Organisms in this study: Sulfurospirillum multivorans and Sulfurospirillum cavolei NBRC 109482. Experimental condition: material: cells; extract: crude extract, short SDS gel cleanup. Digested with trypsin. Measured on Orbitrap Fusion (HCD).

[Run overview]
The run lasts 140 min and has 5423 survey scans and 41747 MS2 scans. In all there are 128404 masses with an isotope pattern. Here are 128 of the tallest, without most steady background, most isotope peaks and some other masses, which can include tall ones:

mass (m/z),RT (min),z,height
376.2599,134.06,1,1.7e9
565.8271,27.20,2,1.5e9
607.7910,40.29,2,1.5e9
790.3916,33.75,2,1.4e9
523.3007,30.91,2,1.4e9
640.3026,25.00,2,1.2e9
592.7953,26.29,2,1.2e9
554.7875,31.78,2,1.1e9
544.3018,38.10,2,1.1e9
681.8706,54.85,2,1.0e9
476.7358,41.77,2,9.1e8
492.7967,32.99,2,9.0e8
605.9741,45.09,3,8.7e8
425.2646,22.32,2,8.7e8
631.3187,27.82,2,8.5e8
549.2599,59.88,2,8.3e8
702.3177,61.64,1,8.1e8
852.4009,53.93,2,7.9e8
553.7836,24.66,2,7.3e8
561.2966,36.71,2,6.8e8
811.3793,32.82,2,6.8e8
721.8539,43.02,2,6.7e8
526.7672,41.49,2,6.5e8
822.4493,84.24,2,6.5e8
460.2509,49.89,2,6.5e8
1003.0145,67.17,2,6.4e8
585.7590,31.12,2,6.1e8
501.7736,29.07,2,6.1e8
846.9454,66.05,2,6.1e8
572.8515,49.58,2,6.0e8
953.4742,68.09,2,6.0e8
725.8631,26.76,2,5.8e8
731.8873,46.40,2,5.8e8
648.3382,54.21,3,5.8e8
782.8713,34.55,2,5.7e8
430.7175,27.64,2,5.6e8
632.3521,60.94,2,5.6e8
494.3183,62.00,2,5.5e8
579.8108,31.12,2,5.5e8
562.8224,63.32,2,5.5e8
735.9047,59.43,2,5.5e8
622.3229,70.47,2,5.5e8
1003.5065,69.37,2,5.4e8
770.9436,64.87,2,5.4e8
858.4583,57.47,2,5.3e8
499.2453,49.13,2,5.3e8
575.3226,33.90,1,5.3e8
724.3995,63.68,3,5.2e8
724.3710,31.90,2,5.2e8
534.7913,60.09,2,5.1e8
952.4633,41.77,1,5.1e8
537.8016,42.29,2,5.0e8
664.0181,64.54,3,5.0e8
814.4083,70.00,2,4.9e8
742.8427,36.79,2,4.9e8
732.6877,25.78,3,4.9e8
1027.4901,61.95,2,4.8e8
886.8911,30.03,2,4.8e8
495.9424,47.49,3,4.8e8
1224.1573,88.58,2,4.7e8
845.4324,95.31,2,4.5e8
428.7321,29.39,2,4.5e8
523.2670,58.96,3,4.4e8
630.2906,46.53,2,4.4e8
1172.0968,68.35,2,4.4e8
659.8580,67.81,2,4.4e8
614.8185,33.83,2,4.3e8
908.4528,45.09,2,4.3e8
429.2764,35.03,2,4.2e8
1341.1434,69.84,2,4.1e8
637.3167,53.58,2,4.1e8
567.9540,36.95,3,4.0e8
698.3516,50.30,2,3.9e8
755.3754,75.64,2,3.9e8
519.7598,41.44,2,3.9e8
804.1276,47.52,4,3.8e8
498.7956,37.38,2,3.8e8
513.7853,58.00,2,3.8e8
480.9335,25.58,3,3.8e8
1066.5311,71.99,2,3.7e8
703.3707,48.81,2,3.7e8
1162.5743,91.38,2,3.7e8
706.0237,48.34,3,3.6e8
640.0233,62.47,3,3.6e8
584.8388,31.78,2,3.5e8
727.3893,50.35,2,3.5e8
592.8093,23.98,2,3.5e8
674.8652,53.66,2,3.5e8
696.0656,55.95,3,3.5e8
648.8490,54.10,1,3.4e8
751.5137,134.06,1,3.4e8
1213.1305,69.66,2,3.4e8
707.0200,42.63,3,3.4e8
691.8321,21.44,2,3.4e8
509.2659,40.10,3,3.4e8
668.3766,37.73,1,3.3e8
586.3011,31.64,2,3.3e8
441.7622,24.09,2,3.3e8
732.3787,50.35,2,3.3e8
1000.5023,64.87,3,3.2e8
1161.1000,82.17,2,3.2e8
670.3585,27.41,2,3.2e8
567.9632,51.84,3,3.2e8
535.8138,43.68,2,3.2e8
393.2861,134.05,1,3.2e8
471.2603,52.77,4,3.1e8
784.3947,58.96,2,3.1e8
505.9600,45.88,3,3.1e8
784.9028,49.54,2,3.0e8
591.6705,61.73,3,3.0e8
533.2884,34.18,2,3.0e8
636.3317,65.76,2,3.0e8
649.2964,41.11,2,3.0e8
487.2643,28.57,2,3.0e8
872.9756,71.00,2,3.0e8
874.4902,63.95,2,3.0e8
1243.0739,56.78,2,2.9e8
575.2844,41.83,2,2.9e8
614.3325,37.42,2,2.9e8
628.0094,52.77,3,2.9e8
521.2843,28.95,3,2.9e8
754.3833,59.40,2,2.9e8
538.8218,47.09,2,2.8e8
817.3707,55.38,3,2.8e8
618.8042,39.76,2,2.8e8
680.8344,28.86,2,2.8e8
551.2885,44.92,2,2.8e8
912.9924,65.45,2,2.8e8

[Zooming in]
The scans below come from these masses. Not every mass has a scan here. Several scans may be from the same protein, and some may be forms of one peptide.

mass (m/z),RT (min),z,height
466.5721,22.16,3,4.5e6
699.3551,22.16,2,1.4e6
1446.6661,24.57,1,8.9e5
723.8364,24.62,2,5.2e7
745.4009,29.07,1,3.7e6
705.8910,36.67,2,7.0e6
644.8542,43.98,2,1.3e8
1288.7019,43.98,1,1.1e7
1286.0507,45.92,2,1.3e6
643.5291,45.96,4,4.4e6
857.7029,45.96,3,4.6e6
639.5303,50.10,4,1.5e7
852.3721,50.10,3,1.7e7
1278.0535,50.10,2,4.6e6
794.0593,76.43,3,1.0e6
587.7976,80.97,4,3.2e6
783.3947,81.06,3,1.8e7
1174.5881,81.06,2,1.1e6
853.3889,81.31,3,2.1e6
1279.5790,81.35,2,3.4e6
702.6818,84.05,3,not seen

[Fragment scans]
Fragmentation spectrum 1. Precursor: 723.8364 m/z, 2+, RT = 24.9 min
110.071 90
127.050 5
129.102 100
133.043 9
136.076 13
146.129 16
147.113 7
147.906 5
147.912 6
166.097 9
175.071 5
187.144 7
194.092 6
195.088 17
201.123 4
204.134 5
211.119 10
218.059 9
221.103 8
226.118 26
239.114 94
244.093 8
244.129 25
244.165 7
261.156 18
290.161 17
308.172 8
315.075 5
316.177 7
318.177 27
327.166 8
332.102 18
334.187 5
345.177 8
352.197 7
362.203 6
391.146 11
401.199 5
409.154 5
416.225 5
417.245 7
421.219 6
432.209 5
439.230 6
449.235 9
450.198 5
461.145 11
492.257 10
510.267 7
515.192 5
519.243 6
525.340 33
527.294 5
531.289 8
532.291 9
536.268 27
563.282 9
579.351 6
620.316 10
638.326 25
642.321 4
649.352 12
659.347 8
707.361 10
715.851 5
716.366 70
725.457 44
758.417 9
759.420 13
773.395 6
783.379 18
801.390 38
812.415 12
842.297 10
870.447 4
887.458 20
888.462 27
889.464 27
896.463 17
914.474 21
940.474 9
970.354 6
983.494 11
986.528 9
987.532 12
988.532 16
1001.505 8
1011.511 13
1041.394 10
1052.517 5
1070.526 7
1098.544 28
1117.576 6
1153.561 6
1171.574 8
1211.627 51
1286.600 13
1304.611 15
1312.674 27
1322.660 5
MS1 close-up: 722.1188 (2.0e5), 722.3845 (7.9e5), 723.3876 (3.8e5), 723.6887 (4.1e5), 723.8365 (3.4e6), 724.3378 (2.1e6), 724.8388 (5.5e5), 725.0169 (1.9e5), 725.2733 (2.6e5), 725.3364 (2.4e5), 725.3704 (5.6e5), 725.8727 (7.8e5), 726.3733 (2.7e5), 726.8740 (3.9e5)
ID: C[+57.0215]GNEVEVQNVGGGK
Conf.: 99%
Matched peaks:
y1+ +K	147.113
y2+ +G	204.134
y3+ +G	261.156
y4+ +G	318.177
y5+ +V	417.245
y6+ +N	531.289
y7+ +Q	659.347
y8+ +V	758.417
y9+ +E	887.458
y10+ +V	986.528
b2+ +C[+57.0215]G	218.059
b3+ +N	332.102
b4+ +E	461.145
y1-H2O+	129.102
y3-NH3+	244.129
y7-NH3+	642.321
y11-NH3+	1098.544
b3-NH3+	315.075
a1+	133.043
y10+ isotope	987.532

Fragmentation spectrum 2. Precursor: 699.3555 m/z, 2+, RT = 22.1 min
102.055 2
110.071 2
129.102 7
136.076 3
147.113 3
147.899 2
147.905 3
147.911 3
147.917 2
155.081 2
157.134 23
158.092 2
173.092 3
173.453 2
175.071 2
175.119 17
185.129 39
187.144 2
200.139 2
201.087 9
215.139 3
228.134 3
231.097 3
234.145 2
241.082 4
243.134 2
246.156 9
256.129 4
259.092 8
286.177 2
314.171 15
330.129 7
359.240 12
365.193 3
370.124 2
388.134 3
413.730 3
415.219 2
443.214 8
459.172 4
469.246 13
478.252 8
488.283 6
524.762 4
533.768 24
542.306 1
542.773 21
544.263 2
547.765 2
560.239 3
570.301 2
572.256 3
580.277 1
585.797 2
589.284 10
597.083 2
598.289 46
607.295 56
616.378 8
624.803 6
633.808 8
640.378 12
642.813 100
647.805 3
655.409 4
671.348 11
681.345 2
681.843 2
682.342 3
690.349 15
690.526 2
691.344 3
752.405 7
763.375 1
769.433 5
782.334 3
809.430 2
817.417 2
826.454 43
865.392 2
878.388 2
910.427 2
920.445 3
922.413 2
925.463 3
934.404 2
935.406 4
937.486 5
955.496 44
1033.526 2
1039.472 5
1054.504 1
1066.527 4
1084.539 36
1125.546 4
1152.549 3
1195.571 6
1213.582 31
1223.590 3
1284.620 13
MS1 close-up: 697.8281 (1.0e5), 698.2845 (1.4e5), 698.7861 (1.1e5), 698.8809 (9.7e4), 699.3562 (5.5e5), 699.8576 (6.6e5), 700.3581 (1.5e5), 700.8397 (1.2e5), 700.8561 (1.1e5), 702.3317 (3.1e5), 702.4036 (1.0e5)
ID: IAEEEGH[+15.9949]KELAR
Conf.: 90%
Matched peaks:
y1+ +R	175.119
y2+ +A	246.156
y3+ +L	359.240
y4+ +E	488.283
y5+ +K	616.378
y6+ +H[+15.9949]	769.433
y7+ +G	826.454
y7++	413.730
y8+ +E	955.496
y8++	478.252
y9+ +E	1084.539
y9++	542.773
y10+ +E	1213.582
y10++	607.295
y11+ +A	1284.620
y11++	642.813
b2+ +IA	185.129
b3+ +E	314.171
b4+ +E	443.214
b5+ +E	572.256
b7+ +GH[+15.9949]	782.334
b8+ +K	910.427
b9+ +E	1039.472
b10+ +L	1152.549
b11+ +A	1223.590
y1-NH3+	158.092
y6-NH3+	752.405
y7-NH3+	809.430
y8-H2O+	937.486
y8-H2O++	469.246
y9-H2O+	1066.527
y9-H2O++	533.768
y10-H2O+	1195.571
y10-H2O++	598.289
y11-H2O++	633.808
a2+	157.134
a3+	286.177
a4+	415.219
a5+	544.263
precursor-H2O++	690.349
AE-CO internal	173.092
AE internal	201.087
EL-CO internal	215.139
EE-CO internal	231.097
EE-H2O internal	241.082
EL internal	243.134
EE internal	259.092
AEE internal	330.129
EEE-H2O internal	370.124
EEE internal	388.134
AEEE internal	459.172
E immonium	102.055
H immonium	110.071

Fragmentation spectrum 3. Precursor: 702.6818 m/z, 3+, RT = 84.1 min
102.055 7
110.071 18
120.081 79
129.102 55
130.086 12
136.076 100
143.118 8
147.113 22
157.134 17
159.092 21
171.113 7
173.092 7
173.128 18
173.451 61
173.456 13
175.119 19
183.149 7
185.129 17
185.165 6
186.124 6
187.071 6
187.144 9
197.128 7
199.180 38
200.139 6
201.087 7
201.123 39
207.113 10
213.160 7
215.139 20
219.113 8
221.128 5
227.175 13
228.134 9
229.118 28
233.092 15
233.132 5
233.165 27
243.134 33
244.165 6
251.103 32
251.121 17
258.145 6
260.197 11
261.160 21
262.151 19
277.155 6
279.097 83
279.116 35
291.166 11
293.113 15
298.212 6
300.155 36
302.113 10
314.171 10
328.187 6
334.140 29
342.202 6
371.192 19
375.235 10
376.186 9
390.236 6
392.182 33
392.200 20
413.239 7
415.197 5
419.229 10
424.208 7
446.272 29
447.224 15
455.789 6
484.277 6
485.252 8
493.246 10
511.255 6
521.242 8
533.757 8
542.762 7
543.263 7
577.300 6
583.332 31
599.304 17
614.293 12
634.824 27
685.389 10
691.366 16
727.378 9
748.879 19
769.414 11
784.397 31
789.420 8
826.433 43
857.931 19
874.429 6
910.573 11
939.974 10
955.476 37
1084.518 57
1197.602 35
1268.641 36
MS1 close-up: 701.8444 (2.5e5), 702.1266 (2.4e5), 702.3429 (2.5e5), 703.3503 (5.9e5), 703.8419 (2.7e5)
ID: YDLFADIALEEGWHAISR
Conf.: 99%
Matched peaks:
y1+ +R	175.119
y2+ +S	262.151
y3+ +I	375.235
y4+ +A	446.272
y5+ +H	583.332
y6+ +W	769.414
y7+ +G	826.433
y8+ +E	955.476
y9+ +E	1084.518
y9++	542.762
y10+ +L	1197.602
y10++	599.304
y11+ +A	1268.641
y11++	634.824
y12++ +I	691.366
y13++ +D	748.879
y14++ +A	784.397
y15++ +F	857.931
b2+ +YD	279.097
b3+ +L	392.182
y9-H2O++	533.757
b4-H2O+	521.242
a2+	251.103
IA-CO internal	157.134
IS-CO internal	173.128
IA internal	185.129
AD internal	187.071
IS internal	201.123
LE-CO internal	215.139
FA internal	219.113
DL internal	229.118
LF-CO internal	233.165
LE internal	243.134
LF internal	261.160
IAL internal	298.212
ADI internal	300.155
ALE internal	314.171
FAD internal	334.140
ADIA internal	371.192
DLF internal	376.186
DIAL internal	413.239
DLFA internal	447.224
E immonium	102.055
H immonium	110.071
F immonium	120.081
Y immonium	136.076
W immonium	159.092
y9++ isotope	543.263

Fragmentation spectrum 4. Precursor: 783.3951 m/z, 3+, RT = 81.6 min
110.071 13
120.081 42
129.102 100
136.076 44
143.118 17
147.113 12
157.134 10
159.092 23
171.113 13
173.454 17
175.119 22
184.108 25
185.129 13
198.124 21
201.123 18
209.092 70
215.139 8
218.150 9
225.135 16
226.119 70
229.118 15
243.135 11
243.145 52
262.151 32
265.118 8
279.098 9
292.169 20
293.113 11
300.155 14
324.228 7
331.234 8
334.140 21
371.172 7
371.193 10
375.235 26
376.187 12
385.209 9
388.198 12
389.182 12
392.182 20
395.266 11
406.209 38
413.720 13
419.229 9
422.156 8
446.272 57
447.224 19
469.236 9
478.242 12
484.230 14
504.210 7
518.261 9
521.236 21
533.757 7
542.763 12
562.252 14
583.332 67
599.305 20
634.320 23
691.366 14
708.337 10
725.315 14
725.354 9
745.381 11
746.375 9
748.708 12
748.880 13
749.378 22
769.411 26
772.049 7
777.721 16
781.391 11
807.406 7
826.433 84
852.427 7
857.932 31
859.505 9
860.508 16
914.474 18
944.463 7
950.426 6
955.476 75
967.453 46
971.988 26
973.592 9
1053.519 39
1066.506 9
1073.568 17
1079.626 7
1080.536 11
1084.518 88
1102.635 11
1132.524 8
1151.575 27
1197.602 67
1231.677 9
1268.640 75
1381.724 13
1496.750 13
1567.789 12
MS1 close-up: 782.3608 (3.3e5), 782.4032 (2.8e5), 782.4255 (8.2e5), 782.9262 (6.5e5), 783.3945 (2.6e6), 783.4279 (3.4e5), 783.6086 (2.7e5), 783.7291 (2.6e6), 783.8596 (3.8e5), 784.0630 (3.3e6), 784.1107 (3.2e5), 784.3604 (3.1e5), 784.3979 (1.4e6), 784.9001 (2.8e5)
Relative to scan 3, this peptide measures about 242.14 Da heavier. The peaks in common include scan 3's y9+, y9++, y10+, y10++, y11+, y12++, y13++ and y15++. Shifted by that mass: scan 3's b2+ to 521.236 (b4+ here), b3+ to 634.320 (b5+ here).
ID: NKYDLFADIALEEGWHAISR
Conf.: 99%
Matched peaks:
y1+ +R	175.119
y2+ +S	262.151
y3+ +I	375.235
y4+ +A	446.272
y5+ +H	583.332
y5++	292.169
y6+ +W	769.411
y6++	385.209
y7+ +G	826.433
y7++	413.720
y8+ +E	955.476
y8++	478.242
y9+ +E	1084.518
y9++	542.763
y10+ +L	1197.602
y10++	599.305
y11+ +A	1268.640
y12+ +I	1381.724
y12++	691.366
y13+ +D	1496.750
y13++	748.880
y14+ +A	1567.789
y15++ +F	857.932
y16++ +L	914.474
y17++ +D	971.988
y18++ +Y	1053.519
y19+++ +K	745.381
b2+ +NK	243.145
b3+ +Y	406.209
b4+ +D	521.236
b5+ +L	634.320
b6+ +F	781.391
b7+ +A	852.427
b8+ +D	967.453
b8++	484.230
b9+ +I	1080.536
b10+ +A	1151.575
y8-H2O++	469.236
y9-H2O+	1066.506
y9-H2O++	533.757
b2-H2O+	225.135
b2-NH3+	226.119
b3-H2O+	388.198
b3-NH3+	389.182
b4-NH3+	504.210
b8-NH3+	950.426
precursor-NH3+++	777.721
IA-CO internal	157.134
IA internal	185.129
IS internal	201.123
LE-CO internal	215.139
DL internal	229.118
LE internal	243.135
YD internal	279.098
ADI internal	300.155
FAD internal	334.140
ADIA internal	371.193
DLF internal	376.187
YDL internal	392.182
DLFA internal	447.224
H immonium	110.071
F immonium	120.081
Y immonium	136.076
W immonium	159.092
y13++ isotope	749.378

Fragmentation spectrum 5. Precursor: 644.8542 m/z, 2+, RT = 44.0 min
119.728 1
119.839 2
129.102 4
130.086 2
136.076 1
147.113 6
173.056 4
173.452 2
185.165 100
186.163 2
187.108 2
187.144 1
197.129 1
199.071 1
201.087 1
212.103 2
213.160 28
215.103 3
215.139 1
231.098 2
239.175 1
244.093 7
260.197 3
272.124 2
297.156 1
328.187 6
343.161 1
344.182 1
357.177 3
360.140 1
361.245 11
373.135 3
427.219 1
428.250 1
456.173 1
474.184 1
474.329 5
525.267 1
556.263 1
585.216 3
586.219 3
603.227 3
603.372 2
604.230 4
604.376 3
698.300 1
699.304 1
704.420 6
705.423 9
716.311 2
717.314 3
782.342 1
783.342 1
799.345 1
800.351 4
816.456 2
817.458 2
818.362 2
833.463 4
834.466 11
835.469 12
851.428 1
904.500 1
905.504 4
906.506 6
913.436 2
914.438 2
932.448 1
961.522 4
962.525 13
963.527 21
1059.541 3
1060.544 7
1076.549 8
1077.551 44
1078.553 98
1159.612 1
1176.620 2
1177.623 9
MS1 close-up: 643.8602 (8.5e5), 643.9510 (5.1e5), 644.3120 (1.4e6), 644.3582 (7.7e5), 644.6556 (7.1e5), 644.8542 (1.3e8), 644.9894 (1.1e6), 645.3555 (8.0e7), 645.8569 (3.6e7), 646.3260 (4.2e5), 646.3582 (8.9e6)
ID: LVDGAETEITLK
Conf.: 99%
Matched peaks:
y1+ +K	147.113
y2+ +L	260.197
y3+ +T	361.245
y4+ +I	474.329
y5+ +E	603.372
y6+ +T	704.420
y7+ +E	833.463
y8+ +A	904.500
y9+ +G	961.522
y10+ +D	1076.549
b2+ +LV	213.160
b3+ +D	328.187
y1-H2O+	129.102
y1-NH3+	130.086
a2+	185.165
DGA internal	244.093
VDG internal	272.124
VDGA internal	343.161
TEI internal	344.182
ETE internal	360.140
DGAE internal	373.135

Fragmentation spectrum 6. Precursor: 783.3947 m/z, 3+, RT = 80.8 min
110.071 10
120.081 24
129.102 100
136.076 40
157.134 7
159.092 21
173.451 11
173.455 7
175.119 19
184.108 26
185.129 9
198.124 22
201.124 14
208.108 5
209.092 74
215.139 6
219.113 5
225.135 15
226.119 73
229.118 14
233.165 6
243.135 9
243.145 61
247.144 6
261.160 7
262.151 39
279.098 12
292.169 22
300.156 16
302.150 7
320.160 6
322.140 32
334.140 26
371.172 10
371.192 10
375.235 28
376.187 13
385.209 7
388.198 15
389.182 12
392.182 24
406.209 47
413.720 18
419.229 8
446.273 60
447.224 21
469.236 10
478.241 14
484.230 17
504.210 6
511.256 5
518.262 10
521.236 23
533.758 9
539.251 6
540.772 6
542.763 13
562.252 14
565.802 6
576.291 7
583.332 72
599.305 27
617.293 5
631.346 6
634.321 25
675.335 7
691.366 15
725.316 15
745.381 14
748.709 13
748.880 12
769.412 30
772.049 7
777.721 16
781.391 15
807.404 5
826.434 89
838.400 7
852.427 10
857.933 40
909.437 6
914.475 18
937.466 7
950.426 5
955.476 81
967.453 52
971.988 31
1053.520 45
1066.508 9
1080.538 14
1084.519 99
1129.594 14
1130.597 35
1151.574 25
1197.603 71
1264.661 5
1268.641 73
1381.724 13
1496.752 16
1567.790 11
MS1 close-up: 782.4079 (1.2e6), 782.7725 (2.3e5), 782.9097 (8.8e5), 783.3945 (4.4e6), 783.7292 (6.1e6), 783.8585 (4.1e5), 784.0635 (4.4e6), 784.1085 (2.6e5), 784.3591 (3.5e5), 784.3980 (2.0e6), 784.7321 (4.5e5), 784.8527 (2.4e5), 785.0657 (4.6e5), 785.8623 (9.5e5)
Same precursor as scan 4. The peaks in common include scan 4's y13+, y13++, y14+, y15++, y16++, y17++, y18++ and y19+++.
ID: NKYDLFADIALEEGWHAISR
Conf.: 99%
Matched peaks:
y1+ +R	175.119
y2+ +S	262.151
y3+ +I	375.235
y4+ +A	446.273
y5+ +H	583.332
y5++	292.169
y6+ +W	769.412
y6++	385.209
y7+ +G	826.434
y7++	413.720
y8+ +E	955.476
y8++	478.241
y9+ +E	1084.519
y9++	542.763
y10+ +L	1197.603
y10++	599.305
y11+ +A	1268.641
y12+ +I	1381.724
y12++	691.366
y13+ +D	1496.752
y13++	748.880
y14+ +A	1567.790
y15++ +F	857.933
y16++ +L	914.475
y17++ +D	971.988
y18++ +Y	1053.520
y19+++ +K	745.381
b2+ +NK	243.145
b3+ +Y	406.209
b4+ +D	521.236
b5+ +L	634.321
b6+ +F	781.391
b7+ +A	852.427
b8+ +D	967.453
b8++	484.230
b9+ +I	1080.538
b9++	540.772
b10+ +A	1151.574
b10++	576.291
b11+ +L	1264.661
y8-H2O+	937.466
y8-H2O++	469.236
y9-H2O+	1066.508
y9-H2O++	533.758
b2-H2O+	225.135
b2-NH3+	226.119
b3-H2O+	388.198
b3-NH3+	389.182
b4-NH3+	504.210
b5-NH3+	617.293
b8-NH3+	950.426
precursor-NH3+++	777.721
IA-CO internal	157.134
IA internal	185.129
IS internal	201.124
LE-CO internal	215.139
FA internal	219.113
DL internal	229.118
LF-CO internal	233.165
LE internal	243.135
LF internal	261.160
YD internal	279.098
ADI internal	300.156
FAD internal	334.140
ADIA internal	371.192
DLF internal	376.187
YDL internal	392.182
DLFA internal	447.224
YDLF internal	539.251
H immonium	110.071
F immonium	120.081
Y immonium	136.076
W immonium	159.092

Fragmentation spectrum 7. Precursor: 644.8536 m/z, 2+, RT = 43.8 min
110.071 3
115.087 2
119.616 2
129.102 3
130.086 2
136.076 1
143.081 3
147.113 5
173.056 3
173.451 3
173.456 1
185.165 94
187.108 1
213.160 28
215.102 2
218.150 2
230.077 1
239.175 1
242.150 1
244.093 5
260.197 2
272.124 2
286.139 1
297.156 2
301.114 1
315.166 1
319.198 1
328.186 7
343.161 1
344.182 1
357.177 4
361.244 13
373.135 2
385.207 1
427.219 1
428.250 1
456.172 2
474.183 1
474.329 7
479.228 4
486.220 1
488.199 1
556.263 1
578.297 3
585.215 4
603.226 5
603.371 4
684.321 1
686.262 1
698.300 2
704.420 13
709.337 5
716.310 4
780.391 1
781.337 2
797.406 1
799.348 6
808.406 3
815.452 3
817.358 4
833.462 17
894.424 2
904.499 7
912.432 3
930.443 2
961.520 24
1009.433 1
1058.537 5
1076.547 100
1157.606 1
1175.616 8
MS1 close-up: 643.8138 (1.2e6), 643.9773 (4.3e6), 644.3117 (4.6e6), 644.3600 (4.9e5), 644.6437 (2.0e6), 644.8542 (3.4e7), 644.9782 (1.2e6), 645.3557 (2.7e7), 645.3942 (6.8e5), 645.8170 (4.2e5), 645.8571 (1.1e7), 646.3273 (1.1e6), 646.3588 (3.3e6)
Same precursor as scan 5 and at about the same time. Shared peaks include that scan's y3+, y4+, y5+, y6+, y7+, y8+, y9+ and y10+.
ID: LVDGAETEITLK
Conf.: 99%
Matched peaks:
y1+ +K	147.113
y2+ +L	260.197
y3+ +T	361.244
y4+ +I	474.329
y5+ +E	603.371
y6+ +T	704.420
y7+ +E	833.462
y8+ +A	904.499
y9+ +G	961.520
y10+ +D	1076.547
y11+ +V	1175.616
b2+ +LV	213.160
b3+ +D	328.186
b4+ +G	385.207
y1-H2O+	129.102
y1-NH3+	130.086
y7-H2O+	815.452
y10-H2O+	1058.537
y11-H2O+	1157.606
a2+	185.165
DG internal	173.056
VD-CO internal	187.108
VD internal	215.102
DGA internal	244.093
VDG internal	272.124
VDGA internal	343.161
TEI internal	344.182
DGAE internal	373.135

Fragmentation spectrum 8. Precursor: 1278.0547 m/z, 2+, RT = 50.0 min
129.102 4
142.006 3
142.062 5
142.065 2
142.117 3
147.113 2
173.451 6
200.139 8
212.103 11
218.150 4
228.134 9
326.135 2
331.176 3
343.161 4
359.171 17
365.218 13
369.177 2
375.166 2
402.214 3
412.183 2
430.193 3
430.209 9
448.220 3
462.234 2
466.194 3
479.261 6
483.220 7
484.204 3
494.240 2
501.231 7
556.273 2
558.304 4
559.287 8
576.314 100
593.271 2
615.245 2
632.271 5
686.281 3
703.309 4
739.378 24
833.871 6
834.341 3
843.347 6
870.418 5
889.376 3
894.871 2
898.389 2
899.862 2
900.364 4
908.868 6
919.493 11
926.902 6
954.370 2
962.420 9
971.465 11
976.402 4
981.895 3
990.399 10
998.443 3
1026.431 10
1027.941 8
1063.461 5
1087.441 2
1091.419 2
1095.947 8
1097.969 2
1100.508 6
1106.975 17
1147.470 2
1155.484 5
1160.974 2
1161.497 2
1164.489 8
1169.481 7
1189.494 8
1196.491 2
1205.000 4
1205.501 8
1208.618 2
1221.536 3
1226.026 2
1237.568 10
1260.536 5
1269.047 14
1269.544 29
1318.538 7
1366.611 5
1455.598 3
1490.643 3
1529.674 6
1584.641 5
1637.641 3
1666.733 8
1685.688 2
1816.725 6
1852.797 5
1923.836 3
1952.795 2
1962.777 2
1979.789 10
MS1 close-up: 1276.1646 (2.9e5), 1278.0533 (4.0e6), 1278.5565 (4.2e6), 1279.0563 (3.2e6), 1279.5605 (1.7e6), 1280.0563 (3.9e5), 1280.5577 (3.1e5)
ID: NLDSAMAGEHYEHETMYPNFAK
Conf.: 99%
Matched peaks:
y1+ +K	147.113
y2+ +A	218.150
y3+ +F	365.218
y4+ +N	479.261
y5+ +P	576.314
y6+ +Y	739.378
y7+ +M	870.418
y8+ +T	971.465
y9+ +E	1100.508
y10+ +H	1237.568
y11+ +E	1366.611
y12+ +Y	1529.674
y13+ +H	1666.733
y13++	833.871
y14++ +E	898.389
y15+ +G	1852.797
y15++	926.902
y16+ +A	1923.836
y16++	962.420
y17++ +M	1027.941
y18++ +A	1063.461
y19++ +S	1106.975
y20++ +D	1164.489
b2+ +NL	228.134
b3+ +D	343.161
b4+ +S	430.193
b5+ +A	501.231
b6+ +M	632.271
b7+ +A	703.309
b9+ +GE	889.376
b10+ +H	1026.431
b11+ +Y	1189.494
b12+ +E	1318.538
b13+ +H	1455.598
b14+ +E	1584.641
b15+ +T	1685.688
b15++	843.347
b16+ +M	1816.725
b16++	908.868
b17+ +Y	1979.789
b17++	990.399
b19++ +PN	1095.947
b20++ +F	1169.481
b21++ +A	1205.000
y1-H2O+	129.102
y4-NH3+	462.234
y5-NH3+	559.287
y19-H2O++	1097.969
y20-H2O++	1155.484
b3-NH3+	326.135
b4-H2O+	412.183
b5-H2O+	483.220
b5-NH3+	484.204
b6-NH3+	615.245
b7-NH3+	686.281
b15-H2O++	834.341
b16-H2O++	899.862
b17-NH3+	1962.777
b17-NH3++	981.895
b19-NH3++	1087.441
b20-NH3++	1160.974
b21-NH3++	1196.491
a2+	200.139
a10+	998.443
a11+	1161.497
precursor-H2O++	1269.047
precursor-NH3++	1269.544
PN internal	212.103
PNF internal	359.171
YPN internal	375.166
PNFA internal	430.209
b16-H2O++ isotope	900.364
b21++ isotope	1205.501

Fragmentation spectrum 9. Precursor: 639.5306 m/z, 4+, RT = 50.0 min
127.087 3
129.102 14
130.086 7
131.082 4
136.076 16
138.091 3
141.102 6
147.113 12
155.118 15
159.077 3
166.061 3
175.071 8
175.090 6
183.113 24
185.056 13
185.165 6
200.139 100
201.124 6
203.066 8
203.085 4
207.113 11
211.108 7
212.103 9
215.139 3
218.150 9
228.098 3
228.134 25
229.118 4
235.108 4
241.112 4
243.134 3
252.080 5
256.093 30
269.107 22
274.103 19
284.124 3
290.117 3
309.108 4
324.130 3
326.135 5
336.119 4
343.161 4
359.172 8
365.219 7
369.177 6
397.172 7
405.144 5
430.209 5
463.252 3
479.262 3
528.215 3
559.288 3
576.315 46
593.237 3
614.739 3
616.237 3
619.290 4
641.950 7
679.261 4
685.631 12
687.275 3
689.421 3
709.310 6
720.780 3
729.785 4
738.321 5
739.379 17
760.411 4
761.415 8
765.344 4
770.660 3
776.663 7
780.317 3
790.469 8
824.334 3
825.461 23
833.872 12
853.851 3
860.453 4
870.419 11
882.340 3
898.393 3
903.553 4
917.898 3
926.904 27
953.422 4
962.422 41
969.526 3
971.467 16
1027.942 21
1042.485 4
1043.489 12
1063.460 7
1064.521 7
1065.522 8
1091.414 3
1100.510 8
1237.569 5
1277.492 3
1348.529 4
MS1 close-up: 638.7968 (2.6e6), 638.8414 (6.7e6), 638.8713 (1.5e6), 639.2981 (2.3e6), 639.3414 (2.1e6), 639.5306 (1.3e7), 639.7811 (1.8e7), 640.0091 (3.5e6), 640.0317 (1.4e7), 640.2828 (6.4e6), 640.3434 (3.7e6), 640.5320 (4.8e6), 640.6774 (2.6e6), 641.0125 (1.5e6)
Same neutral mass as scan 8, at another charge and at about the same time. Recurring here: scan 8's y9+, y10+, y13++, y14++, y15++, y16++, y17++ and y18++.
ID: NLDSAMAGEHYEHETMYPNFAK
Conf.: 99%
Matched peaks:
y1+ +K	147.113
y2+ +A	218.150
y3+ +F	365.219
y3++	183.113
y4+ +N	479.262
y5+ +P	576.315
y6+ +Y	739.379
y7+ +M	870.419
y8+ +T	971.467
y9+ +E	1100.510
y10+ +H	1237.569
y10++	619.290
y12++ +YE	765.344
y13++ +H	833.872
y14++ +E	898.393
y15++ +G	926.904
y16++ +A	962.422
y16+++	641.950
y17++ +M	1027.942
y17+++	685.631
y18++ +A	1063.460
y18+++	709.310
y19+++ +S	738.321
y20+++ +D	776.663
b2+ +NL	228.134
b3+ +D	343.161
y1-H2O+	129.102
y1-NH3+	130.086
y2-NH3+	201.124
y5-NH3+	559.288
y15-H2O++	917.898
y16-H2O++	953.422
b2-NH3+	211.108
b3-NH3+	326.135
a2+	200.139
SA-CO internal	131.082
SA internal	159.077
DS-CO internal	175.071
AM-CO internal	175.090
DS-H2O internal	185.056
DS internal	203.066
AM internal	203.085
PN internal	212.103
LD internal	229.118
DSA-H2O internal	256.093
DSA internal	274.103
SAM internal	290.117
GEH internal	324.130
PNF internal	359.172
DSAM internal	405.144
PNFA internal	430.209
Y immonium	136.076

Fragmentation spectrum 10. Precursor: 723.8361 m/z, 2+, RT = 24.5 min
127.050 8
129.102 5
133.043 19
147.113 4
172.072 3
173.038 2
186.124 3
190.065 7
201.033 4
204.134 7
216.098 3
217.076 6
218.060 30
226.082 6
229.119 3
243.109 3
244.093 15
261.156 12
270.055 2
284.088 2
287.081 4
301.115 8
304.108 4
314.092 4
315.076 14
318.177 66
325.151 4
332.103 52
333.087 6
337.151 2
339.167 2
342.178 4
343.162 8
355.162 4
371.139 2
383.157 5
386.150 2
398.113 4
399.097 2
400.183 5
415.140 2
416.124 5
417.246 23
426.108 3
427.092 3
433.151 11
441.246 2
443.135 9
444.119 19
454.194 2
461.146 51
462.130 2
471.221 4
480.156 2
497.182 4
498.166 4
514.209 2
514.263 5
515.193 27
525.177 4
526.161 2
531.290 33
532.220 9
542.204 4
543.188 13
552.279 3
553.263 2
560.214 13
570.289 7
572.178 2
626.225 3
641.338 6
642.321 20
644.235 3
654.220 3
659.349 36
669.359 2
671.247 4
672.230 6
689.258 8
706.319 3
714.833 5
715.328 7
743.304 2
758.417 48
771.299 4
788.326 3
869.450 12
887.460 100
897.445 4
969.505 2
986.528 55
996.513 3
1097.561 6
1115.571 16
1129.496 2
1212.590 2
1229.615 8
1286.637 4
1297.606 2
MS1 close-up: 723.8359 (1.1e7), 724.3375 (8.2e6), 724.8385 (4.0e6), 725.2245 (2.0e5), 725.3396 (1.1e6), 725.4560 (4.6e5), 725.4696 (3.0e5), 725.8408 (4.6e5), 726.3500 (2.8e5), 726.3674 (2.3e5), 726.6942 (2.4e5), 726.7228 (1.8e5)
Same precursor as scan 1 and at about the same time. The peaks in common include that scan's y3+, y4+, y5+, y6+, y7+, y8+, y9+ and y10+.
ID: C[+57.0215]GNEVEVQNVGGGK
Conf.: 99%
Matched peaks:
y1+ +K	147.113
y2+ +G	204.134
y3+ +G	261.156
y4+ +G	318.177
y5+ +V	417.246
y6+ +N	531.290
y7+ +Q	659.349
y8+ +V	758.417
y9+ +E	887.460
y10+ +V	986.528
y11+ +E	1115.571
y12+ +N	1229.615
y13+ +G	1286.637
b2+ +C[+57.0215]G	218.060
b3+ +N	332.103
b4+ +E	461.146
b5+ +V	560.214
b6+ +E	689.258
b7+ +V	788.326
b10+ +QNV	1129.496
y1-H2O+	129.102
y2-H2O+	186.124
y6-NH3+	514.263
y7-NH3+	642.321
y9-H2O+	869.450
y10-NH3+	969.505
y11-H2O+	1097.561
y12-NH3+	1212.590
b3-H2O+	314.092
b3-NH3+	315.076
b4-H2O+	443.135
b4-NH3+	444.119
b5-H2O+	542.204
b5-NH3+	543.188
b6-H2O+	671.247
b6-NH3+	672.230
b7-NH3+	771.299
a1+	133.043
a2+	190.065
a3+	304.108
a4+	433.151
a5+	532.220
precursor-H2O++	714.833
precursor-NH3++	715.328
GN internal	172.072
NE-CO internal	216.098
NE-H2O internal	226.082
EV internal	229.119
QN internal	243.109
NE internal	244.093
GNE internal	301.115
NEV-H2O internal	325.151
VQN internal	342.178
NEV internal	343.162
GNEV internal	400.183
VQNV internal	441.246
EVQN internal	471.221

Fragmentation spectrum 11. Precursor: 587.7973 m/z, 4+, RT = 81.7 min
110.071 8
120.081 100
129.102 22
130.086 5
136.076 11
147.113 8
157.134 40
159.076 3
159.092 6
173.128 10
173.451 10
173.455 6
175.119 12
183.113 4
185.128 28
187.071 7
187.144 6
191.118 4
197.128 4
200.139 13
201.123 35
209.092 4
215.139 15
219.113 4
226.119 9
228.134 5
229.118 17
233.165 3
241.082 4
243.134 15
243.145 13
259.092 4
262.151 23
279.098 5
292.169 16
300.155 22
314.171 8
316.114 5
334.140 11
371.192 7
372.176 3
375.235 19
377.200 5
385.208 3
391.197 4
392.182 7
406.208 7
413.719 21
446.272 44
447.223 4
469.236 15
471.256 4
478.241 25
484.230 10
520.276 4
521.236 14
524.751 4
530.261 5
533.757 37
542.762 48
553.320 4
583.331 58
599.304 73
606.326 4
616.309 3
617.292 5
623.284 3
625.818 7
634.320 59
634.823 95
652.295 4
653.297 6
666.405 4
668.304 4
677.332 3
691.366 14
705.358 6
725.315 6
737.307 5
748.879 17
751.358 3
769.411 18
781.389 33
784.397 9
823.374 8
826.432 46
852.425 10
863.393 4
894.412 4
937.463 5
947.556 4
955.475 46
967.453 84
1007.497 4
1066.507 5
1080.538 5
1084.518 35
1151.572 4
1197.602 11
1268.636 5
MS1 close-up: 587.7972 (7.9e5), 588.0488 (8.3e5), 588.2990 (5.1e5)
Same neutral mass as scan 6, at another charge. Recurring here: scan 6's y8++, y9+, y9++, y10+, y10++, y11+, y12++ and y13++.
ID: NKYDLFADIALEEGWHAISR
Conf.: 99%
Matched peaks:
y1+ +R	175.119
y2+ +S	262.151
y3+ +I	375.235
y4+ +A	446.272
y5+ +H	583.331
y5++	292.169
y6+ +W	769.411
y6++	385.208
y7+ +G	826.432
y7++	413.719
y8+ +E	955.475
y8++	478.241
y9+ +E	1084.518
y9++	542.762
y10+ +L	1197.602
y10++	599.304
y11+ +A	1268.636
y11++	634.823
y12++ +I	691.366
y13++ +D	748.879
y14++ +A	784.397
b2+ +NK	243.145
b3+ +Y	406.208
b4+ +D	521.236
b5+ +L	634.320
b6+ +F	781.389
b6++	391.197
b7+ +A	852.425
b8+ +D	967.453
b8++	484.230
b9+ +I	1080.538
b10+ +A	1151.572
y8-H2O+	937.463
y8-H2O++	469.236
y9-H2O+	1066.507
y9-H2O++	533.757
y11-H2O++	625.818
b2-NH3+	226.119
b5-H2O+	616.309
b5-NH3+	617.292
a5+	606.326
IA-CO internal	157.134
AD-CO internal	159.076
IS-CO internal	173.128
IS-H2O internal	183.113
IA internal	185.128
AD internal	187.071
FA-CO internal	191.118
IS internal	201.123
LE-CO internal	215.139
FA internal	219.113
DL internal	229.118
EE-H2O internal	241.082
LE internal	243.134
EE internal	259.092
YD internal	279.098
ADI internal	300.155
ALE internal	314.171
EEG internal	316.114
FAD internal	334.140
ADIA internal	371.192
LEE internal	372.176
YDL internal	392.182
DLFA internal	447.223
KYDL internal	520.276
H immonium	110.071
F immonium	120.081
Y immonium	136.076
W immonium	159.092

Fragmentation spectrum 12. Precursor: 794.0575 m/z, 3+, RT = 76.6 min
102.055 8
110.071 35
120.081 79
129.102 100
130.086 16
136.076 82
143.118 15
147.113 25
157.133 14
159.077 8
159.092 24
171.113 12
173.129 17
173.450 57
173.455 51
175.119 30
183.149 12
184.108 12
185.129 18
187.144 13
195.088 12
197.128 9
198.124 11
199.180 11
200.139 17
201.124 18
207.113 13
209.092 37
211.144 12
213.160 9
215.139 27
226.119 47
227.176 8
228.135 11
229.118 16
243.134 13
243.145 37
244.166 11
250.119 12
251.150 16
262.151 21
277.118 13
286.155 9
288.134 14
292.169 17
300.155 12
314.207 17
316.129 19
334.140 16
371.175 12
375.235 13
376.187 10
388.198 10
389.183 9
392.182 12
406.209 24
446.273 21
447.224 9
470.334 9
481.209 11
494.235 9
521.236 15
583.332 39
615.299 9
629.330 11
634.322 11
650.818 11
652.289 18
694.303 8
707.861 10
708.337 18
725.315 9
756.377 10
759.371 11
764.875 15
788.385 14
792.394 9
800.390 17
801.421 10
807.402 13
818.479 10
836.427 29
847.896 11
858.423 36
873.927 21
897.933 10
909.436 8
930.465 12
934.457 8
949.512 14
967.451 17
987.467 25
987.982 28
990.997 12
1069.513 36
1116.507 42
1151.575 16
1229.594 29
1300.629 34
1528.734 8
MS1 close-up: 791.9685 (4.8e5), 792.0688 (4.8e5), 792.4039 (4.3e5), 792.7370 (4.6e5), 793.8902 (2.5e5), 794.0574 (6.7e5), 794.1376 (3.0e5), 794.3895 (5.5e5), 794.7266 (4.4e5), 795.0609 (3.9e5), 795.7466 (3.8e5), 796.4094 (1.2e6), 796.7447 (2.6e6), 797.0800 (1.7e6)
Compared with scan 4, this peptide measures about 31.99 Da heavier. The peaks in common include that scan's b8+, b10+, y1+, y2+, y3+, y4+, y5+ and y5++. Moved by the same mass, divided by the ion's charge: scan 4's y7+ to 858.423, y8+ to 987.467, y8++ to 494.235, y9+ to 1116.507, y10+ to 1229.594.
ID: NKYDLFADIALEEGW[+31.9898]HAISR
Conf.: 90%
Matched peaks:
y1+ +R	175.119
y2+ +S	262.151
y3+ +I	375.235
y4+ +A	446.273
y5+ +H	583.332
y5++	292.169
y7+ +GW[+31.9898]	858.423
y8+ +E	987.467
y8++	494.235
y9+ +E	1116.507
y10+ +L	1229.594
y10++	615.299
y11+ +A	1300.629
y11++	650.818
y13+ +DI	1528.734
y13++	764.875
y14++ +A	800.390
y15++ +F	873.927
y16++ +L	930.465
y17++ +D	987.982
y18++ +Y	1069.513
b2+ +NK	243.145
b3+ +Y	406.209
b4+ +D	521.236
b5+ +L	634.322
b8+ +FAD	967.451
b10+ +IA	1151.575
b2-NH3+	226.119
b3-H2O+	388.198
b3-NH3+	389.183
precursor-NH3+++	788.385
IA-CO internal	157.133
IS-CO internal	173.129
IA internal	185.129
IS internal	201.124
LE-CO internal	215.139
DL internal	229.118
LE internal	243.134
ADI internal	300.155
FAD internal	334.140
DLF internal	376.187
YDL internal	392.182
DLFA internal	447.224
E immonium	102.055
H immonium	110.071
F immonium	120.081
Y immonium	136.076
W immonium	159.092

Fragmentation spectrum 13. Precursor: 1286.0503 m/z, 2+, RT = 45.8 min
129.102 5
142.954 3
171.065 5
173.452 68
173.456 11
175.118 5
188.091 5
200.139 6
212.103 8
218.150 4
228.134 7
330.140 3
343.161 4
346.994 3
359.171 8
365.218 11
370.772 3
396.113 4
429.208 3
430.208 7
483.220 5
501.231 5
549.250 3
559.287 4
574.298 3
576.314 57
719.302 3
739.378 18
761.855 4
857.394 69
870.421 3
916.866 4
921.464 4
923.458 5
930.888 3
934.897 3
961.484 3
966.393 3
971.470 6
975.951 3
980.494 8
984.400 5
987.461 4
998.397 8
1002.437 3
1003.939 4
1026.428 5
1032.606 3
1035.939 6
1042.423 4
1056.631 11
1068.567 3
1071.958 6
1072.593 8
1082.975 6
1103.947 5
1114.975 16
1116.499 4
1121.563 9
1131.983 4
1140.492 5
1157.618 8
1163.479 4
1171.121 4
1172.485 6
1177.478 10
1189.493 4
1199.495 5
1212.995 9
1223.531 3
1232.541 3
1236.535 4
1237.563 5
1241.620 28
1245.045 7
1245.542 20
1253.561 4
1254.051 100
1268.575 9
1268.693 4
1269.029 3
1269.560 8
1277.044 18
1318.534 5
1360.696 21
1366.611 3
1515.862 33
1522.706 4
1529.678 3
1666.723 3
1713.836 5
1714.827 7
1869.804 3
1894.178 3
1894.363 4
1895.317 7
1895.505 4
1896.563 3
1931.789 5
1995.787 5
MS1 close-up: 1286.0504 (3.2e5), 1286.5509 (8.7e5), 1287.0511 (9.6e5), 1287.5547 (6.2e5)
Compared with scan 8, the neutral mass is about 15.99 Da heavier. Shared peaks include that scan's y5+, y6+, y7+, y8+, y10+, y11+, y12+ and y13+. Shifted by that mass, divided by the ion's charge: scan 8's b7+ to 719.302, b10+ to 1042.423, b16++ to 916.866, b17+ to 1995.787, b17++ to 998.397.
ID: NLDSAM[+15.9949]AGEHYEHETMYPNFAK
Conf.: 90%
Alternatives: NLDSAMAGEHYEHETM[+15.9949]YPNFAK - 5%
Too few site-determining ions to place the modification firmly.
Matched peaks for the leading candidate:
y2+ +AK	218.150
y3+ +F	365.218
y5+ +PN	576.314
y6+ +Y	739.378
y7+ +M	870.421
y8+ +T	971.470
y10+ +HE	1237.563
y11+ +E	1366.611
y12+ +Y	1529.678
y13+ +H	1666.723
y17++	1035.939
y19++ +SA	1114.975
y20++ +D	1172.485
b2+ +NL	228.134
b3+ +D	343.161
b5+ +SA	501.231
b7+ +M[+15.9949]A	719.302
b10+ +GEH	1042.423
b16++	916.866
b17+ +Y	1995.787
b17++	998.397
b19++ +PN	1103.947
b20++ +F	1177.478
b21++ +A	1212.995
y1-H2O+	129.102
y5-NH3+	559.287
y17-CH4SO++	1003.939
y19-CH4SO++	1082.975
y20-CH4SO++	1140.492
y20-H2O++	1163.479
b5-H2O+	483.220
b17-CH4SO+	1931.789
a2+	200.139
precursor-CH4SO++	1254.051
precursor-H2O++	1277.044
PNF internal	359.171
PNFA internal	430.208

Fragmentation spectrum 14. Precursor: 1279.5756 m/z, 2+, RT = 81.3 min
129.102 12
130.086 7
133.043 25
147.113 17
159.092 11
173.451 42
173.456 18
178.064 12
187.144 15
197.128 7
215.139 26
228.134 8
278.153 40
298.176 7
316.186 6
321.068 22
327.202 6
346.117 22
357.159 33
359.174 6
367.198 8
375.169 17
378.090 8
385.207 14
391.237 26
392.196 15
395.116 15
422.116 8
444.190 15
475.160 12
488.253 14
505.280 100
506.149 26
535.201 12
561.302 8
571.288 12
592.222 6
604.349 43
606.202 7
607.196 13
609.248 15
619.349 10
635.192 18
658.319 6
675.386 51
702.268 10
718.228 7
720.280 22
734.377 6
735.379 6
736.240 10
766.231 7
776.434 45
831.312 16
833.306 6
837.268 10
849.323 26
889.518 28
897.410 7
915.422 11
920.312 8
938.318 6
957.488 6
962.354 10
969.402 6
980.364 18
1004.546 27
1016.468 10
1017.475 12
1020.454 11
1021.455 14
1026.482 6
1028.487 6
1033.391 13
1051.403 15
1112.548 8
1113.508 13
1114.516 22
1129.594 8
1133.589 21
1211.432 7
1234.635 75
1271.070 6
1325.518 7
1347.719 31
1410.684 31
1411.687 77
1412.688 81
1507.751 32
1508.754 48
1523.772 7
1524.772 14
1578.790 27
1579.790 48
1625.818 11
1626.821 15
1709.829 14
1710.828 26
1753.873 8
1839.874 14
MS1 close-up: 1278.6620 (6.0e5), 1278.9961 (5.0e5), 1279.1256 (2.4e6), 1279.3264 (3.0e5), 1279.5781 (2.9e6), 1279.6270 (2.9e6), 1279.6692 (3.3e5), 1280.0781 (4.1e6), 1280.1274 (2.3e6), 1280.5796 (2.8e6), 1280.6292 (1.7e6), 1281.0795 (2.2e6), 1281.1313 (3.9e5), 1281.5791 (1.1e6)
ID: LTC[+57.0215]C[+57.0215]GQEMAC[+57.0215]ITEDLTAVNLMK
Conf.: 99%
Matched peaks:
y1+ +K	147.113
y2+ +M	278.153
y3+ +L	391.237
y4+ +N	505.280
y5+ +V	604.349
y6+ +A	675.386
y7+ +T	776.434
y8+ +L	889.518
y9+ +D	1004.546
y10+ +E	1133.589
y11+ +T	1234.635
y12+ +I	1347.719
y13+ +C[+57.0215]	1507.751
y14+ +A	1578.790
y15+ +M	1709.829
b2+ +LT	215.139
b3+ +C[+57.0215]	375.169
b4+ +C[+57.0215]	535.201
b5+ +G	592.222
b6+ +Q	720.280
b7+ +E	849.323
b8+ +M	980.364
b9+ +A	1051.403
b10+ +C[+57.0215]	1211.432
y1-H2O+	129.102
y1-NH3+	130.086
y4-NH3+	488.253
b2-H2O+	197.128
b3-H2O+	357.159
b6-H2O+	702.268
b7-H2O+	831.312
b8-H2O+	962.354
b9-H2O+	1033.391
a2+	187.144
precursor-NH3++	1271.070
NL internal	228.134
C[+57.0215]C[+57.0215] internal	321.068
VNL internal	327.202
C[+57.0215]GQ internal	346.117
NLM internal	359.174
C[+57.0215]C[+57.0215]G internal	378.090
TC[+57.0215]C[+57.0215] internal	422.116
C[+57.0215]GQE internal	475.160
C[+57.0215]C[+57.0215]GQ internal	506.149
C(cam) immonium	133.043
y13+ isotope	1508.754
y14+ isotope	1579.790
y15+ isotope	1710.828
Further peaks fit a co-eluting peptide: TLTSWSEGATLPTVSYEDLDIMK, charge 2, m/z 1279.12; its peaks: b3+ 316.186, y5+ 619.349, y6+ 734.377, y8+ 1026.482, y9+ 1113.508, y12+ 1410.684, y13+ 1523.772

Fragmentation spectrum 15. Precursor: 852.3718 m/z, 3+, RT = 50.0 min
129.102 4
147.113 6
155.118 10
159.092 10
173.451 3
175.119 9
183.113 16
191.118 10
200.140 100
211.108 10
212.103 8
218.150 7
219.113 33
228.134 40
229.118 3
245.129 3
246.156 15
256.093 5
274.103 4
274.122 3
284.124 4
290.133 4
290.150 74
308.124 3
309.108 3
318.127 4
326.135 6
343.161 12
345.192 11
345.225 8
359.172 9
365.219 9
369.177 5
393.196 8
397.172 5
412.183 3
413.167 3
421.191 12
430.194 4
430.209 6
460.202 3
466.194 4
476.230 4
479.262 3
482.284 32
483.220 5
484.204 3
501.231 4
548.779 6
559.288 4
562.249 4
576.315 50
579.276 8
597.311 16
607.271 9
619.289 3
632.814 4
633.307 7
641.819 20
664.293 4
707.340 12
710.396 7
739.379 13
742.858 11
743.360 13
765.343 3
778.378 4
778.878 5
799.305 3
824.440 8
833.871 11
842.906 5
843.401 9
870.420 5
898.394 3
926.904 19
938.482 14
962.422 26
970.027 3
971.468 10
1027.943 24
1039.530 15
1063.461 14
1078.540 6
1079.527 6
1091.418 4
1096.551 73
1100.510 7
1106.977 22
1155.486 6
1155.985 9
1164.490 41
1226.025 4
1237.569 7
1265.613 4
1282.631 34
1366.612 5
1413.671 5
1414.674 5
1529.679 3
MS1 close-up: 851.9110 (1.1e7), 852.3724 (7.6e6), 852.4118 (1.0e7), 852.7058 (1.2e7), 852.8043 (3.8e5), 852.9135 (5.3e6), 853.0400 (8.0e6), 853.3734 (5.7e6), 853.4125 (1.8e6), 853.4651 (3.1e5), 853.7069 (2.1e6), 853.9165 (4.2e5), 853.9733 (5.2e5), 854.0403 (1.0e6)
The same neutral mass as scan 9, at another charge and at about the same time. Recurring here: scan 9's y10++, y12++, y13++, y14++, y15++, y16++, y17++ and y18++.
ID: NLDSAMAGEHYEHETMYPNFAK
Conf.: 99%
Matched peaks:
y1+ +K	147.113
y2+ +A	218.150
y3+ +F	365.219
y3++	183.113
y4+ +N	479.262
y5+ +P	576.315
y6+ +Y	739.379
y7+ +M	870.420
y8+ +T	971.468
y9+ +E	1100.510
y10+ +H	1237.569
y10++	619.289
y11+ +E	1366.612
y12+ +Y	1529.679
y12++	765.343
y13++ +H	833.871
y14++ +E	898.394
y15++ +G	926.904
y16++ +A	962.422
y17++ +M	1027.943
y18++ +A	1063.461
y19++ +S	1106.977
y20++ +D	1164.490
b2+ +NL	228.134
b3+ +D	343.161
b4+ +S	430.194
b5+ +A	501.231
y1-H2O+	129.102
y5-NH3+	559.288
y20-H2O++	1155.486
y20-NH3++	1155.985
b2-NH3+	211.108
b3-NH3+	326.135
b4-H2O+	412.183
b4-NH3+	413.167
b5-H2O+	483.220
b5-NH3+	484.204
a2+	200.140
FA-CO internal	191.118
PN internal	212.103
FA internal	219.113
LD internal	229.118
DSA-H2O internal	256.093
DSA internal	274.103
AMA internal	274.122
PNF internal	359.172
PNFA internal	430.209

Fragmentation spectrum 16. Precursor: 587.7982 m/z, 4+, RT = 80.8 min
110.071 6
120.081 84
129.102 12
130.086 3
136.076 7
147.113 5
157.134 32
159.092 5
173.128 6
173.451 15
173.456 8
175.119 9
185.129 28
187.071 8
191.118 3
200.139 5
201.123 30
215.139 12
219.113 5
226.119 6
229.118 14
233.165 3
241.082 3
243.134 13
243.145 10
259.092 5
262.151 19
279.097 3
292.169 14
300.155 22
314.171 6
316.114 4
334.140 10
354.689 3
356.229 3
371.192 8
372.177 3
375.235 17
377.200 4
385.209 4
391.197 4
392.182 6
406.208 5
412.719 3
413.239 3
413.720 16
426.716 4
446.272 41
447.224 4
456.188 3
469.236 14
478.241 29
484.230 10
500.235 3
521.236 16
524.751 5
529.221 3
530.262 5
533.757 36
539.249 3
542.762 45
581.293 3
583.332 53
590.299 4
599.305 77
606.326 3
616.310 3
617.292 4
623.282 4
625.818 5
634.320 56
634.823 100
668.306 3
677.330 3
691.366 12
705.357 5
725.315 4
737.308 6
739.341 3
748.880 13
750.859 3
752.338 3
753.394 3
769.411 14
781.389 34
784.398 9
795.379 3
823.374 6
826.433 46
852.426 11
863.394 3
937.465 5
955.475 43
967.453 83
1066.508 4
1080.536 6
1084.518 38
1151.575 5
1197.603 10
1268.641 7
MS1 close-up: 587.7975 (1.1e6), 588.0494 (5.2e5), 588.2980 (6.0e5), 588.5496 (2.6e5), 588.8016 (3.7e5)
Same neutral mass as scan 4, at another charge. The peaks in common include scan 4's y8++, y9+, y9++, y10+, y10++, y11+, y12++ and y13++.
ID: NKYDLFADIALEEGWHAISR
Conf.: 99%
Matched peaks:
y1+ +R	175.119
y2+ +S	262.151
y3+ +I	375.235
y4+ +A	446.272
y5+ +H	583.332
y5++	292.169
y6+ +W	769.411
y6++	385.209
y7+ +G	826.433
y7++	413.720
y8+ +E	955.475
y8++	478.241
y9+ +E	1084.518
y9++	542.762
y10+ +L	1197.603
y10++	599.305
y11+ +A	1268.641
y11++	634.823
y12++ +I	691.366
y13++ +D	748.880
y14++ +A	784.398
b2+ +NK	243.145
b3+ +Y	406.208
b4+ +D	521.236
b5+ +L	634.320
b6+ +F	781.389
b6++	391.197
b7+ +A	852.426
b7++	426.716
b8+ +D	967.453
b8++	484.230
b9+ +I	1080.536
b10+ +A	1151.575
y8-H2O+	937.465
y8-H2O++	469.236
y9-H2O+	1066.508
y9-H2O++	533.757
y10-H2O++	590.299
y11-H2O++	625.818
b2-NH3+	226.119
b5-H2O+	616.310
b5-NH3+	617.292
a5+	606.326
a6+	753.394
IA-CO internal	157.134
IS-CO internal	173.128
IA internal	185.129
AD internal	187.071
FA-CO internal	191.118
IS internal	201.123
LE-CO internal	215.139
FA internal	219.113
DL internal	229.118
EE-H2O internal	241.082
LE internal	243.134
EE internal	259.092
YD internal	279.097
ADI internal	300.155
ALE internal	314.171
EEG internal	316.114
FAD internal	334.140
ADIA internal	371.192
LEE internal	372.177
YDL internal	392.182
DIAL internal	413.239
DLFA internal	447.224
YDLF internal	539.249
H immonium	110.071
F immonium	120.081
Y immonium	136.076
W immonium	159.092

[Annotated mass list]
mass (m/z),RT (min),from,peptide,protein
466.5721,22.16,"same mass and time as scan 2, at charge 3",IAEEEGH[+15.9949]KELAR,Rubrerythrin (A0AA86AMF8)
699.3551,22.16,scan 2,IAEEEGH[+15.9949]KELAR,Rubrerythrin (A0AA86AMF8)
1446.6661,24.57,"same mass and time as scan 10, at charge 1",C[+57.0215]GNEVEVQNVGGGK,Rubrerythrin (A0AA86AMF8)
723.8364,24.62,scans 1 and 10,C[+57.0215]GNEVEVQNVGGGK,Rubrerythrin (A0AA86AMF8)
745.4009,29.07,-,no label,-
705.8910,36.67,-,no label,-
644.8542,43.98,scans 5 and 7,LVDGAETEITLK,Rubrerythrin (A0AA86AMF8)
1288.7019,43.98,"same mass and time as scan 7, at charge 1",LVDGAETEITLK,Rubrerythrin (A0AA86AMF8)
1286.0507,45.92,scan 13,NLDSAM[+15.9949]AGEHYEHETMYPNFAK (site uncertain),Rubrerythrin (A0AA86AMF8)
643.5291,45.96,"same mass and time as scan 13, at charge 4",NLDSAM[+15.9949]AGEHYEHETMYPNFAK (site uncertain),Rubrerythrin (A0AA86AMF8)
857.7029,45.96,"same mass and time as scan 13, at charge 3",NLDSAM[+15.9949]AGEHYEHETMYPNFAK (site uncertain),Rubrerythrin (A0AA86AMF8)
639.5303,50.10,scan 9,NLDSAMAGEHYEHETMYPNFAK,Rubrerythrin (A0AA86AMF8)
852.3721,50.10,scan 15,NLDSAMAGEHYEHETMYPNFAK,Rubrerythrin (A0AA86AMF8)
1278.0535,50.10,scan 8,NLDSAMAGEHYEHETMYPNFAK,Rubrerythrin (A0AA86AMF8)
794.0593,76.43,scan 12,NKYDLFADIALEEGW[+31.9898]HAISR,Rubrerythrin (A0AA86AMF8)
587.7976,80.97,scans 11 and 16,NKYDLFADIALEEGWHAISR,Rubrerythrin (A0AA86AMF8)
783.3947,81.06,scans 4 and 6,NKYDLFADIALEEGWHAISR,Rubrerythrin (A0AA86AMF8)
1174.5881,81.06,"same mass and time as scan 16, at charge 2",NKYDLFADIALEEGWHAISR,Rubrerythrin (A0AA86AMF8)
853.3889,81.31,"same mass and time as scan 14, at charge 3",LTC[+57.0215]C[+57.0215]GQEMAC[+57.0215]ITEDLTAVNLMK,Rubrerythrin (A0AA86AMF8)
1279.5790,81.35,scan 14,LTC[+57.0215]C[+57.0215]GQEMAC[+57.0215]ITEDLTAVNLMK,Rubrerythrin (A0AA86AMF8)
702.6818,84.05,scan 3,YDLFADIALEEGWHAISR,Rubrerythrin (A0AA86AMF8)

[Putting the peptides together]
- Scans 1, 2, 3, 4, 5, 6, 7, 8, 9, 10, 11, 12, 13, 14, 15 and 16: 7 peptides of Rubrerythrin (SMUL_1899, A0AA86AMF8). These scans cover residues 12-47, 57-76 and 99-144 of its 216 residues.